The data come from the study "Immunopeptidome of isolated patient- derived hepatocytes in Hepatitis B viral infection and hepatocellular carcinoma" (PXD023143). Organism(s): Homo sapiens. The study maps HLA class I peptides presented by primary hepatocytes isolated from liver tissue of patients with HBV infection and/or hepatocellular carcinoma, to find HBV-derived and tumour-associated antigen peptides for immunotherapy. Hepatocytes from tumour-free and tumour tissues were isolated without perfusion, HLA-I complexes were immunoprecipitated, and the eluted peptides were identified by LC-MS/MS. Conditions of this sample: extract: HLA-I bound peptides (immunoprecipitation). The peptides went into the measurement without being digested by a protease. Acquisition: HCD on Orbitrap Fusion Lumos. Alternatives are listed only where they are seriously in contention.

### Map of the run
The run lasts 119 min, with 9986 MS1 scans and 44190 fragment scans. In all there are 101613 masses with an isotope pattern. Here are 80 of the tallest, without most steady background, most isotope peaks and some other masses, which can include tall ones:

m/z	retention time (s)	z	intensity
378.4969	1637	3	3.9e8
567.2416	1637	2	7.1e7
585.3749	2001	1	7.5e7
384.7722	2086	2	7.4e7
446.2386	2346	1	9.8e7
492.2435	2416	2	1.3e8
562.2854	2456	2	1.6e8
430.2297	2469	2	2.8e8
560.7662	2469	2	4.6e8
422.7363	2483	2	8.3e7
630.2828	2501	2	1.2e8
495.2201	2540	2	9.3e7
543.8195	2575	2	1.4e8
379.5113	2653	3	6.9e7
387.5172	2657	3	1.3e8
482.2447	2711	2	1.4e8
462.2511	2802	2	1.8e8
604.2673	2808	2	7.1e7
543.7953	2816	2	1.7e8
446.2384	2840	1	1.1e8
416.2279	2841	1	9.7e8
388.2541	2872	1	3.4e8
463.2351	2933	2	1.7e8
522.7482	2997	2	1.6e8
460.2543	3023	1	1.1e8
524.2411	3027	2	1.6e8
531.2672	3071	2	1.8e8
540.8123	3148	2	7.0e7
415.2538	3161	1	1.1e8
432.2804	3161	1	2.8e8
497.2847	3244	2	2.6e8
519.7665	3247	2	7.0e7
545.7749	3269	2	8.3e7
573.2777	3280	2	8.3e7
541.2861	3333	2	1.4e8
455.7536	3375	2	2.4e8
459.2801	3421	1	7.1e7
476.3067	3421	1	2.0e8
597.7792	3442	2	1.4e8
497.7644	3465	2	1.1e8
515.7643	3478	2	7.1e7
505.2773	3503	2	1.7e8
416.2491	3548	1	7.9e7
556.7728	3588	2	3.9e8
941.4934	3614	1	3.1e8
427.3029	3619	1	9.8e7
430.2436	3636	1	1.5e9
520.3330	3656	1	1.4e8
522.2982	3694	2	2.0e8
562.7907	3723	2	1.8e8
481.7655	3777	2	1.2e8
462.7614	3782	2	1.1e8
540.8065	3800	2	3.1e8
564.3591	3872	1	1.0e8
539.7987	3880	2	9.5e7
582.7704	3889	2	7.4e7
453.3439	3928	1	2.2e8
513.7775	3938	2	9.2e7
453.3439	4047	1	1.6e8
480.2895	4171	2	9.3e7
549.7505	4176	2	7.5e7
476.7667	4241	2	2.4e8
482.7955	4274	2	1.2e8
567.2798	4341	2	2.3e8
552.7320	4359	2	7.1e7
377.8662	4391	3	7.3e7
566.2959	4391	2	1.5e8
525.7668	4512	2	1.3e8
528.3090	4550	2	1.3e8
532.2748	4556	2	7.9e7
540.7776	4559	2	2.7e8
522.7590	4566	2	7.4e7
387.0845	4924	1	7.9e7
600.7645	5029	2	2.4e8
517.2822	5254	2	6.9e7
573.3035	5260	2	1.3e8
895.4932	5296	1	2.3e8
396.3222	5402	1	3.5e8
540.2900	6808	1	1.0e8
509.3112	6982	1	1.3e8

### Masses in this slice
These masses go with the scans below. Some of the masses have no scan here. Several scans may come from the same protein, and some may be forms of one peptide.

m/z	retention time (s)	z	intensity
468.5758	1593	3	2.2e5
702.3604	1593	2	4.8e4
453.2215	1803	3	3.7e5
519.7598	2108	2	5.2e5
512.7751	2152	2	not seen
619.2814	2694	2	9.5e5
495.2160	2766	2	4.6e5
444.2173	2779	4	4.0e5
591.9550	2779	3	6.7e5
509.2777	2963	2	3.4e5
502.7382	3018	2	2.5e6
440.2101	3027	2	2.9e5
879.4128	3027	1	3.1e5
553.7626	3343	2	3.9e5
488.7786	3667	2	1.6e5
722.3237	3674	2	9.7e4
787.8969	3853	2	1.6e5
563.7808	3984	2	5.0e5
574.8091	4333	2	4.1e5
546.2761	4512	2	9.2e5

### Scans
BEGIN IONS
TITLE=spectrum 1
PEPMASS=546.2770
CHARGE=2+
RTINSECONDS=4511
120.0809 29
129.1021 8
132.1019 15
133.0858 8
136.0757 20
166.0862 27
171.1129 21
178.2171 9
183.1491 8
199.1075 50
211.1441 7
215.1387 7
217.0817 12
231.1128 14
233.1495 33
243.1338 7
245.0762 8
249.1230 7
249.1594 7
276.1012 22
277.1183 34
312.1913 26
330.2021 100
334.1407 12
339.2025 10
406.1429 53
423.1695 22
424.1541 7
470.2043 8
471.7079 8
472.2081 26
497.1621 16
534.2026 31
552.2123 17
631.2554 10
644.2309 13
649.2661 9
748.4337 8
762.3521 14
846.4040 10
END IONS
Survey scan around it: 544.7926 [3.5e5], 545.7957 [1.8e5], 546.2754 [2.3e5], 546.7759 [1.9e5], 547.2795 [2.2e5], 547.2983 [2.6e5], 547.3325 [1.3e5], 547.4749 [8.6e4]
Ions assigned: y1 +I (132.1019), y2 +T (233.1495), y3 +P (330.2021), b2 +EF (277.1183), b3 +M[Oxidation] (424.1541), b4 +Q (552.2123), b5 +P (649.2661), b6 +I (762.3521), y2-H2O (215.1387), y3-H2O (312.1913), b3-H2O (406.1429), b4-H2O (534.2026), b5-H2O (631.2554), a2 (249.1230), PT-CO internal (171.1129), PI-CO internal (183.1491), PT internal (199.1075), PI internal (211.1441), M[Oxidation]Q internal (276.1012), QPI internal (339.2025), FM[Oxidation]Q internal (423.1695), imm. F (120.0809)
Candidate sequences:
* EFM[Oxidation]QPIPTI 0.99
From: E3 ubiquitin-protein ligase TRIM23 (TRIM23, P36406)

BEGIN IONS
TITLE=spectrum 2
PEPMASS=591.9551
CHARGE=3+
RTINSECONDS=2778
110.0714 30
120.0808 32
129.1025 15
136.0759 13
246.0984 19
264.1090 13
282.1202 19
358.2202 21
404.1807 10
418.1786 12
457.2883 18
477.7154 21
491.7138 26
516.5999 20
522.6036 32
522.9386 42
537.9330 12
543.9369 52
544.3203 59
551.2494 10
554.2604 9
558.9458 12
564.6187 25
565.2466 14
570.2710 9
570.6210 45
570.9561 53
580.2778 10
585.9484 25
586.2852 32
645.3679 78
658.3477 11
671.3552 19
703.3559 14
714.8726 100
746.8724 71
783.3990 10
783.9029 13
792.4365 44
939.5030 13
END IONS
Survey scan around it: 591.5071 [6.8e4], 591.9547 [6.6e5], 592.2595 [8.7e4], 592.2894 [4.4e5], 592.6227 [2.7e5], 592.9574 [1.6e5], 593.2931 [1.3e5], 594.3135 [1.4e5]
Ions assigned: y3 +SRP-[Amidated] (358.2202), y4 +V (457.2883), y5 +S (544.3203), y6 +T (645.3679), y7 +F (792.4365), y8 +F (939.5030), y11++ +M[Oxidation]RY (703.3559), y12++ +S (746.8724), y13+++ +H (543.9369), b3 +GSH (282.1202), b7++ (418.1786), b8++ +F (491.7138), b9++ +F (565.2466), y11-CH4SO++ (671.3552), y12-CH4SO++ (714.8726), b3-H2O (264.1090), prec-CH4SO+++ (570.6210), prec-H2O+++ (585.9484), prec-NH3+++ (586.2852), imm. H (110.0714), imm. F (120.0808), imm. Y (136.0759), prec-CH4SO+++ 13C (570.9561)
Candidate sequences:
* GSHSM[Oxidation]RYFFTSVSRP-[Amidated] 0.99
From: HLA class I histocompatibility antigen, A alpha chain (HLA-A, P04439)

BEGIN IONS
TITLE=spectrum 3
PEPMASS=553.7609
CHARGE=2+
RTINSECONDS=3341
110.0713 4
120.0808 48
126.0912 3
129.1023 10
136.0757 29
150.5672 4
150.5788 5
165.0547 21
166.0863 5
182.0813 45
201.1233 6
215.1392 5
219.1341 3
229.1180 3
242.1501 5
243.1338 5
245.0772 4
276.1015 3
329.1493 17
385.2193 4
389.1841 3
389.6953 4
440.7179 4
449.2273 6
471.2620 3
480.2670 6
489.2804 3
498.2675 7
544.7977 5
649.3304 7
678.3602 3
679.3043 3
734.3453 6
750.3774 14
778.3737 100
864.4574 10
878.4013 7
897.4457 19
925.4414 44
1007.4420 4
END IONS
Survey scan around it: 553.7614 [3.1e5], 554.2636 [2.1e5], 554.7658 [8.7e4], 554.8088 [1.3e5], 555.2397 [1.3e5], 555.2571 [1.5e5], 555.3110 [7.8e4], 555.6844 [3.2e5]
Ions assigned: y1 +Y (182.0813), y2 +F (329.1493), y6 (878.4013), y7 +E (1007.4420), b2 +VE (229.1180), b3 +R (385.2193), b5 +YT (649.3304), b6 +E (778.3737), b7 +F (925.4414), a2 (201.1233), a6 (750.3774), a7 (897.4457), imm. F (120.0808), imm. Y (136.0757)
Candidate sequences:
* VERYTEFY 0.99
From: PDZ and LIM domain protein 5 (PDLIM5, Q96HC4)

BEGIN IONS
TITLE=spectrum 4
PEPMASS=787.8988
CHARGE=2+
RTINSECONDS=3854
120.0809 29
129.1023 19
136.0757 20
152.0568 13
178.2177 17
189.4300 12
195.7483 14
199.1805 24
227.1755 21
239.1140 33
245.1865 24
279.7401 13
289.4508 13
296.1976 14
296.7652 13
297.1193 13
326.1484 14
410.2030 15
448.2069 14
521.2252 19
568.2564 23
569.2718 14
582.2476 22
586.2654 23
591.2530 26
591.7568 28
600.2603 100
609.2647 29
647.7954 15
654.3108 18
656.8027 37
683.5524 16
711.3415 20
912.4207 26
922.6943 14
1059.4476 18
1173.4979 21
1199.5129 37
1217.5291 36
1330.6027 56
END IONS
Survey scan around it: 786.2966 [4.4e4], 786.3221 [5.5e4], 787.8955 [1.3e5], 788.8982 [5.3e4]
Ions assigned: y2 +LI (245.1865), b2 +TH (239.1140), b3 +S (326.1484), b8 (711.3415), b11 +GSG (912.4207), b12 +M[Oxidation] (1059.4476), b14 +GT (1217.5291), b14++ (609.2647), b15 +L (1330.6027), y2-H2O (227.1755), b12-H2O++ (521.2252), b14-H2O (1199.5129), b14-H2O++ (600.2603), b15-H2O++ (656.8027)
Candidate sequences:
* THSLGGGTGSGM[Oxidation]GTLLI 0.60
* THSLGGGTGSGM[Oxidation]GTLLL 0.30
The sequence fits with Ile and with Leu.
From: Tubulin beta chain (TUBB, P07437) (or a close relative)

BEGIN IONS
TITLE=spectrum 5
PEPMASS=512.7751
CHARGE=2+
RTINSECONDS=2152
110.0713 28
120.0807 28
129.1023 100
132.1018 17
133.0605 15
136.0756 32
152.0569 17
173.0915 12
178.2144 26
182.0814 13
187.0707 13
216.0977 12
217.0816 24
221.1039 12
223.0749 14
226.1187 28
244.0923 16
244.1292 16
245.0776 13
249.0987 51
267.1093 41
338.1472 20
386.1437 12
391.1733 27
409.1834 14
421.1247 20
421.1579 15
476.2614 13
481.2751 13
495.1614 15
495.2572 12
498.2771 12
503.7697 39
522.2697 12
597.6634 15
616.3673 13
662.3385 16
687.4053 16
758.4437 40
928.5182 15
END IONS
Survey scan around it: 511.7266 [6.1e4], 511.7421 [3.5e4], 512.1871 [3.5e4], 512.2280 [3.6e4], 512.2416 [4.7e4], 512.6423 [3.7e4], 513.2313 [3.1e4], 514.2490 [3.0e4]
Ions assigned: y1 +L (132.1018), y5 (616.3673), y6 +A (687.4053), y7 +A (758.4437), b2 +EH (267.1093), b3 +A (338.1472), b4 +A (409.1834), b5 +I (522.2697), b2-H2O (249.0987), b4-H2O (391.1733), prec-H2O++ (503.7697), imm. H (110.0713)
Candidate sequences:
* EHAAIQDKL 0.99
From: MICOS complex subunit MIC25 (CHCHD6, Q9BRQ6)

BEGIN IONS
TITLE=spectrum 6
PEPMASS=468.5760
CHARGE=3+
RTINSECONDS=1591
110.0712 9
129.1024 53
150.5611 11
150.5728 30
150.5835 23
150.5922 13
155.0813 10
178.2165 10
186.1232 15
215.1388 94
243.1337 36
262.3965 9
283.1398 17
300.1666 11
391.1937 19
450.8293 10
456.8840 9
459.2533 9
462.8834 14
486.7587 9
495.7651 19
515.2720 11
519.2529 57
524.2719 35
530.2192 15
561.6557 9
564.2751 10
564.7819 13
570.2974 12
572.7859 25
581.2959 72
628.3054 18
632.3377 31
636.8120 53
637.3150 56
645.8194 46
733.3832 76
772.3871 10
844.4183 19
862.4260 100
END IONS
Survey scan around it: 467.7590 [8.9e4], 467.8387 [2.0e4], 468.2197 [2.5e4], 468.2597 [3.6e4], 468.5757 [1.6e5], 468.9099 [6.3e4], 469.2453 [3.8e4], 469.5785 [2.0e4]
Ions assigned: y3 +RTD (391.1937), y4 +Q (519.2529), y5 +L (632.3377), y6 +T (733.3832), y7 +E (862.4260), y8++ +K (495.7651), y9++ +G (524.2719), y10++ +N (581.2959), y11++ +E (645.8194), b2 +LE (243.1337), b7 (772.3871), y7-H2O (844.4183), y8-H2O++ (486.7587), y9-H2O++ (515.2720), y10-NH3++ (572.7859), y11-H2O++ (636.8120), a2 (215.1388), GK internal (186.1232), NGK internal (300.1666), y11-H2O++ 13C (637.3150)
Candidate sequences:
* LENGKETLQRTD 0.99
From: HLA class I histocompatibility antigen, A alpha chain (HLA-A, P04439)

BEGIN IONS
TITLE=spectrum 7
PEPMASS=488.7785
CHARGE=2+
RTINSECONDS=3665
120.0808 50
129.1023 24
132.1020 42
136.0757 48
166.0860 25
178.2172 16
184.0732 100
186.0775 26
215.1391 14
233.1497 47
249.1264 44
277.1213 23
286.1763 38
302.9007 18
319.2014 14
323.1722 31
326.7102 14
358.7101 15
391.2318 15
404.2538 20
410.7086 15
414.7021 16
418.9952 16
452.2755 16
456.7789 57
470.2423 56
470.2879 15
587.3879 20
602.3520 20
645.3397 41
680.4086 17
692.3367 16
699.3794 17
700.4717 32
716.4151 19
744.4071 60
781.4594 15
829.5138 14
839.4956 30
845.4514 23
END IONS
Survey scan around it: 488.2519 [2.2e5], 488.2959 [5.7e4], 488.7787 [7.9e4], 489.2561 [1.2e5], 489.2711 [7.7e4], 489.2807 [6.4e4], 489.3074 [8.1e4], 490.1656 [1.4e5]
Ions assigned: y1 +L (132.1020), y2 +T (233.1497), y5 +RVV (587.3879), y6 +I (700.4717), y7 +E (829.5138), b5 (645.3397), b5++ (323.1722), b6 +V (744.4071), b7 +T (845.4514), y2-H2O (215.1391), b6-CH4SO (680.4086), b7-CH4SO (781.4594), a6 (716.4151), prec-CH4SO++ (456.7789)
Candidate sequences:
* M[Oxidation]EIRVVTL 0.99
From: E3 ubiquitin-protein ligase TRIM23 (TRIM23, P36406)

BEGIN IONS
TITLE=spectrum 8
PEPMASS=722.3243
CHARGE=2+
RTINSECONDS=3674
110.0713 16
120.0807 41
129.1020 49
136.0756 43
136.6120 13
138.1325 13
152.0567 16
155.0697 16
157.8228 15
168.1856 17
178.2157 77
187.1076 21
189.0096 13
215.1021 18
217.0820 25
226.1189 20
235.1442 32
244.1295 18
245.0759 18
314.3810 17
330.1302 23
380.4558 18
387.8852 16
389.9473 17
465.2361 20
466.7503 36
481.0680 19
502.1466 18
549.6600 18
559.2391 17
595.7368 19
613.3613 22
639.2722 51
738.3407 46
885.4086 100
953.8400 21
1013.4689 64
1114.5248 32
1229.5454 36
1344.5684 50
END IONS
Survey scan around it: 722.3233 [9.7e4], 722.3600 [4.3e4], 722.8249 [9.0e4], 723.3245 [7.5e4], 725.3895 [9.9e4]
Ions assigned: y5 (639.2722), y6 +V (738.3407), y7 +F (885.4086), y8 +Q (1013.4689), y9 +T (1114.5248), y10 +D (1229.5454), y11 +D (1344.5684), b2 +VD (215.1021), b3 +D (330.1302), b5 +TQ (559.2391), a2 (187.1076), DT internal (217.0820), imm. F (120.0807)
Candidate sequences:
* VDDTQFVRFDSD 0.98
From: HLA class I histocompatibility antigen, A alpha chain (HLA-A, P04439) (or a close relative)

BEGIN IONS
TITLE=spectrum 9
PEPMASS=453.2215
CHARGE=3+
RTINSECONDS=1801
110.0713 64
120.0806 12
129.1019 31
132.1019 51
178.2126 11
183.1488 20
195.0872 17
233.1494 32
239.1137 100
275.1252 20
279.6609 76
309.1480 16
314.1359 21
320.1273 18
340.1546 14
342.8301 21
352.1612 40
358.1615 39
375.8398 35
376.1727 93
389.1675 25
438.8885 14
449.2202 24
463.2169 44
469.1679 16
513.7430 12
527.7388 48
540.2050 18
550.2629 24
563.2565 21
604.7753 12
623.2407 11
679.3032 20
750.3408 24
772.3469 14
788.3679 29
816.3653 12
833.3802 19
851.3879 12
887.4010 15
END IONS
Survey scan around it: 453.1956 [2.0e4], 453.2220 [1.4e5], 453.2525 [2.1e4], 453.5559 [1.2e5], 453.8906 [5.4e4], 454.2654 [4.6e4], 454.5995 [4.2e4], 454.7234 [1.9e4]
Ions assigned: y1 +L (132.1019), y2 +T (233.1494), y7 (772.3469), b2 +TH (239.1137), b3 +H (376.1727), b7 (788.3679), b8++ +H (463.2169), b9++ +E (527.7388), b10++ +A (563.2565), b3-H2O (358.1615), b11-H2O++ (604.7753), HH internal (275.1252), SDHE internal (469.1679), PISDH internal (550.2629), PISDHE internal (679.3032), imm. H (110.0713)
Candidate sequences:
* THHPISDHEATL 0.50
* THHPLSDHEATL 0.50
The sequence fits with Ile and with Leu.
From: HLA class I histocompatibility antigen, A alpha chain (HLA-A, P04439) (or a close relative)

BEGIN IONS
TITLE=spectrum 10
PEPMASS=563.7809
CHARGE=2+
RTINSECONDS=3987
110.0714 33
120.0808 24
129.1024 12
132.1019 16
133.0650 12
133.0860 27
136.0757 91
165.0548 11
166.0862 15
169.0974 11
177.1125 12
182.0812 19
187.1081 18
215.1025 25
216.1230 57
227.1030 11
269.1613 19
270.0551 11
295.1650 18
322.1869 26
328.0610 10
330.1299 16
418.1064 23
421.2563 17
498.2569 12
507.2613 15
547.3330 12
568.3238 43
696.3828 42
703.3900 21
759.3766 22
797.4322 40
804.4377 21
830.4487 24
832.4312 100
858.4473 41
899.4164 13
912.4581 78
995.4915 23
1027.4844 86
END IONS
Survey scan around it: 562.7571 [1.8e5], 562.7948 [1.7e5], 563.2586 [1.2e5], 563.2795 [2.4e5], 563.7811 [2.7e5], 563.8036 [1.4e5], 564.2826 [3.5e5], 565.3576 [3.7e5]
Relative to scan 8, this peptide measures about 317.09 Da lighter. Shared peaks include that scan's b2 and b3. Shifted by that mass: that scan's y5 to 322.1869 (y2 here), y6 to 421.2563 (y3 here), y7 to 568.3238 (y4 here), y8 to 696.3828 (y5 here), y9 to 797.4322 (y6 here).
Ions assigned: y1 +F (166.0862), y2 +R (322.1869), y3 +V (421.2563), y4 +F (568.3238), y5 +Q (696.3828), y6 +T (797.4322), y7 +D (912.4581), y8 +D (1027.4844), b2 +VD (215.1025), b3 +D (330.1299), a2 (187.1081), imm. F (120.0808)
Candidate sequences:
* VDDTQFVRF 0.99
From: HLA class I histocompatibility antigen, A alpha chain (HLA-A, P04439) (or a close relative)

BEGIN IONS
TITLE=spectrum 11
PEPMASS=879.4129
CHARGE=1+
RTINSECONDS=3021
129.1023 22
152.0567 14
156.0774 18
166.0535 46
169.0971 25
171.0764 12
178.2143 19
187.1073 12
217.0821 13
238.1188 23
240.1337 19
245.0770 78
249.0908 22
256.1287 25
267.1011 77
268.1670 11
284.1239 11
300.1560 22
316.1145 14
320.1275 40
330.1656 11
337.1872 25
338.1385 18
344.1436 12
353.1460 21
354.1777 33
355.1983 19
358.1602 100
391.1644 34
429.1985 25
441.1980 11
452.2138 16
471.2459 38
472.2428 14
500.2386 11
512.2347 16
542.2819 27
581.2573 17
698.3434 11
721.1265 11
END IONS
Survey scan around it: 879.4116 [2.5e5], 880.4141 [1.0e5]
Ions assigned: y1 +M[Oxidation] (166.0535), y2 +T (267.1011), y3 +A (338.1385), b2 +DE (245.0770), b3 +I (358.1602), b4 +L (471.2459), b5 +A (542.2819), y2-H2O (249.0908), y3-H2O (320.1275), y4-H2O (391.1644), a2 (217.0821), a3 (330.1656)
Candidate sequences:
* DEILAATM[Oxidation] 0.99
From: RING-type E3 ubiquitin-protein ligase PPIL2 (PPIL2, Q13356)

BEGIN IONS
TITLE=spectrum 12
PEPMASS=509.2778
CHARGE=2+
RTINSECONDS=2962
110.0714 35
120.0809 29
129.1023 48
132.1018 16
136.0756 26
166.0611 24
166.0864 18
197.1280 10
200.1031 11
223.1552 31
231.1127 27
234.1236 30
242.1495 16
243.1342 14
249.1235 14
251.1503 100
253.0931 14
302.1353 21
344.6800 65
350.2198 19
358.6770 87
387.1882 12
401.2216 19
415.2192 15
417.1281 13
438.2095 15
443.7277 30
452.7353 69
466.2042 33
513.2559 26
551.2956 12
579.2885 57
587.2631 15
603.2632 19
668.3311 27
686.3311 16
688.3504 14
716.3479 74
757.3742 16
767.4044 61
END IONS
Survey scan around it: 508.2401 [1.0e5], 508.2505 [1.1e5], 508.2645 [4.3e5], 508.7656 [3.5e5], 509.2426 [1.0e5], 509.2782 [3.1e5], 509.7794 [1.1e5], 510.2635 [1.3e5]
Ions assigned: y1 +I (132.1018), y6 (668.3311), y7 +V (767.4044), y8++ +H (452.7353), b2 +LH (251.1503), b3 +V (350.2198), b5 +DN (579.2885), b6 +H (716.3479), b6++ (358.6770), b7++ +I (415.2192), b8++ +G (443.7277), a2 (223.1552), a5 (551.2956), a6 (688.3504), HVDN internal (466.2042), imm. H (110.0714)
Candidate sequences:
* LHVDNHIGI 0.99
From: Proteasome subunit alpha type-1 (PSMA1, P25786)

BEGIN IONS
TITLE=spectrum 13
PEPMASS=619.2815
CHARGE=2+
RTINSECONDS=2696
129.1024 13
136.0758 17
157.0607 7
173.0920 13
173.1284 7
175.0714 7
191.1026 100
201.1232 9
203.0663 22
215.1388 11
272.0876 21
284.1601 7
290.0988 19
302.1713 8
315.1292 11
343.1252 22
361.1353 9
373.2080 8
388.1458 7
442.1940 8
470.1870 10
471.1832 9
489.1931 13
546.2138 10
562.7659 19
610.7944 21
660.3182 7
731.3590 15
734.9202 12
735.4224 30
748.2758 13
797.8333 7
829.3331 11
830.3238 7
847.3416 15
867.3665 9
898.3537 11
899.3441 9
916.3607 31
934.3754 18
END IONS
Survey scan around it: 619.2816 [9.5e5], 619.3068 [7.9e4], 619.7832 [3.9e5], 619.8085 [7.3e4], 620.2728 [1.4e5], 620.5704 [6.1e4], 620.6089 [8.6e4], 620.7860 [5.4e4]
Ions assigned: y2 +TA (191.1026), b2 +SD (203.0663), b3 +S (290.0988), b4 +A (361.1353), b5 +Q (489.1931), b6 +G (546.2138), b8 +SD (748.2758), b9 +V (847.3416), b10 +S (934.3754), y2-H2O (173.0920), y4-H2O (373.2080), y8-H2O (731.3590), b3-H2O (272.0876), b4-H2O (343.1252), b5-H2O (471.1832), b9-H2O (829.3331), b9-NH3 (830.3238), b10-H2O (916.3607), a2 (175.0714), SL-CO internal (173.1284), SL internal (201.1232), LT internal (215.1388), SLT-H2O internal (284.1601), SLT internal (302.1713), QGSD internal (388.1458)
Candidate sequences:
* SDSAQGSDVSLTA 0.99
From: HLA class I histocompatibility antigen, A alpha chain (HLA-A, P04439) (or a close relative)

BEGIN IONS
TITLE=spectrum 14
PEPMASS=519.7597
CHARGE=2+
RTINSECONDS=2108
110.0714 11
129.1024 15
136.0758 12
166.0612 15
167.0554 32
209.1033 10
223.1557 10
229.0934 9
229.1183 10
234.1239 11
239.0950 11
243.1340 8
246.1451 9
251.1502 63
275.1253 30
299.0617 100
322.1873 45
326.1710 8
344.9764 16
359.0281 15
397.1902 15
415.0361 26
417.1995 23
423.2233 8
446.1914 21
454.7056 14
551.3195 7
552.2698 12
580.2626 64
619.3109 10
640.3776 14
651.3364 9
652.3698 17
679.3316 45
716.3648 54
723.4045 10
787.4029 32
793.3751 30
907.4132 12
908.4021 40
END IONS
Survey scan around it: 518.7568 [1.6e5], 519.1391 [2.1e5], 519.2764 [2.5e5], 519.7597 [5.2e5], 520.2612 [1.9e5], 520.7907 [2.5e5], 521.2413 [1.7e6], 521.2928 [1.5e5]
Ions assigned: y2 +NL (246.1451), b2 +HH (275.1253), b4 +AA (417.1995), b4++ (209.1033), b5 +Y (580.2626), b6 +V (679.3316), b7 +N (793.3751), b7++ (397.1902), b8 +N (907.4132), y2-NH3 (229.1183), a5 (552.2698), a6 (651.3364), imm. H (110.0714), imm. Y (136.0758)
Candidate sequences:
* HHAAYVNNL 0.99
From: Superoxide dismutase [Mn], mitochondrial (SOD2, P04179)

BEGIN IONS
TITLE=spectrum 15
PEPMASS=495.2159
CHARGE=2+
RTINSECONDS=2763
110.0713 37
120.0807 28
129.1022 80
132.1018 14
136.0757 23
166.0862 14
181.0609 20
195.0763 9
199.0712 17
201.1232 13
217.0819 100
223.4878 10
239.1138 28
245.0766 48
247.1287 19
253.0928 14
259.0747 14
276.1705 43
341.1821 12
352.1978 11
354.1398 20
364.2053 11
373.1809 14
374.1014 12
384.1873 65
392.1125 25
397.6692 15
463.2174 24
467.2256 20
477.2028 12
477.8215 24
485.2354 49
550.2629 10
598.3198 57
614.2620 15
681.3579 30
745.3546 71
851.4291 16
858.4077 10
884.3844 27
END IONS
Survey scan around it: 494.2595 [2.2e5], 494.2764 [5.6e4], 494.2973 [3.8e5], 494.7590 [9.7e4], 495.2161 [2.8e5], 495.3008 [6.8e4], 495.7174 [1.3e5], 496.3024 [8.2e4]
Ions assigned: y1 +I (132.1018), y2 +D (247.1287), y3 +H (384.1873), y4 +T (485.2354), y5 +L (598.3198), y6 +M[Oxidation] (745.3546), y6++ (373.1809), b2 +DE (245.0766), b3 +M[Oxidation] (392.1125), y4-H2O (467.2256), y6-CH4SO (681.3579), y6-CH4SO++ (341.1821), b3-H2O (374.1014), a2 (217.0819), prec-CH4SO++ (463.2174), TH internal (239.1138), HD internal (253.0928), LTH internal (352.1978), THD internal (354.1398), imm. H (110.0713)
Candidate sequences:
* DEM[Oxidation]LTHDI 0.99
From: EH domain-containing protein 2 (EHD2, Q9NZN4)

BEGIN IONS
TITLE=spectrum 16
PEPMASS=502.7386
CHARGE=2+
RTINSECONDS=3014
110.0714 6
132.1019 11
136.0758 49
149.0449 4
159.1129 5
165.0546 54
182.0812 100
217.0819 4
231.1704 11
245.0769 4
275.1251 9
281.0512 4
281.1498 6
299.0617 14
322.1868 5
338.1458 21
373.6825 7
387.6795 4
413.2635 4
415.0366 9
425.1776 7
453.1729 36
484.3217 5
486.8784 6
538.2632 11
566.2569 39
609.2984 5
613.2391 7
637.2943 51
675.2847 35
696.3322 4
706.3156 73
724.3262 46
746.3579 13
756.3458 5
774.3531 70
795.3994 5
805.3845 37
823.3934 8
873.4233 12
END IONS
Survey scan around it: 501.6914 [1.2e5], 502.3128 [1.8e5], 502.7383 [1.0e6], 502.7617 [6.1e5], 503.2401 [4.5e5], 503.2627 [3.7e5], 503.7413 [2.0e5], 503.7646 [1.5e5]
Ions assigned: y1 +Y (182.0812), y2 +V (281.1498), b2 +DE (245.0769), b4 +AH (453.1729), b5 +L (566.2569), b6 +A (637.2943), b7 +S (724.3262), b8 +V (823.3934), b7-H2O (706.3156), b8-H2O (805.3845), a2 (217.0819), a4 (425.1776), a5 (538.2632), a6 (609.2984), a7 (696.3322), a8 (795.3994), AHL internal (322.1868), EAH internal (338.1458), imm. H (110.0714), imm. Y (136.0758)
Candidate sequences:
* DEAHLASVY 0.99
From: E3 ubiquitin-protein ligase TRIM23 (TRIM23, P36406)

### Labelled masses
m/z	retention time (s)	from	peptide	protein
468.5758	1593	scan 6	LENGKETLQRTD	HLA-A
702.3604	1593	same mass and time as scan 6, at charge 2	LENGKETLQRTD	HLA-A
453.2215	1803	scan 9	THHPISDHEATL (I or L uncertain)	HLA-A (or a close relative)
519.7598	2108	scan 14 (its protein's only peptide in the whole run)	HHAAYVNNL	SOD2 (rests on one peptide)
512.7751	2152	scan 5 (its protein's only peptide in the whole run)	EHAAIQDKL	CHCHD6 (rests on one peptide)
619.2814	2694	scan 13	SDSAQGSDVSLTA	HLA-A (or a close relative)
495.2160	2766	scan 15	DEM[Oxidation]LTHDI	EHD2
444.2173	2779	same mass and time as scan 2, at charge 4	GSHSM[Oxidation]RYFFTSVSRP-[Amidated]	HLA-A
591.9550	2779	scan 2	GSHSM[Oxidation]RYFFTSVSRP-[Amidated]	HLA-A
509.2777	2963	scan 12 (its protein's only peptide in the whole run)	LHVDNHIGI	PSMA1 (rests on one peptide)
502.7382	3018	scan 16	DEAHLASVY	TRIM23
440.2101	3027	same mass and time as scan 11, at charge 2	DEILAATM[Oxidation]	PPIL2
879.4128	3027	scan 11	DEILAATM[Oxidation]	PPIL2
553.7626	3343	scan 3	VERYTEFY	PDLIM5
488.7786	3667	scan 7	M[Oxidation]EIRVVTL	TRIM23
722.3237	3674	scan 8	VDDTQFVRFDSD	HLA-A (or a close relative)
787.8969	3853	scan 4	THSLGGGTGSGM[Oxidation]GTLLI (I or L uncertain)	TUBB (or a close relative)
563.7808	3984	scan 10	VDDTQFVRF	HLA-A (or a close relative)
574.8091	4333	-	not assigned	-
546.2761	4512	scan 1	EFM[Oxidation]QPIPTI	TRIM23

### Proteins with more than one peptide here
- Scans 1, 7 and 16: 3 peptides of E3 ubiquitin-protein ligase TRIM23 (TRIM23, P36406). These scans cover residues 130-138, 403-410 and 428-436 of its 574 residues.
- Scans 2, 6, 8, 9, 10 and 13: 6 peptides of HLA class I histocompatibility antigen, A alpha chain (HLA-A, P04439). These scans cover residues 25-39, 52-63, 196-207, 214-225 and 350-362 of its 365 residues. 4 of the peptides could also come from a close relative.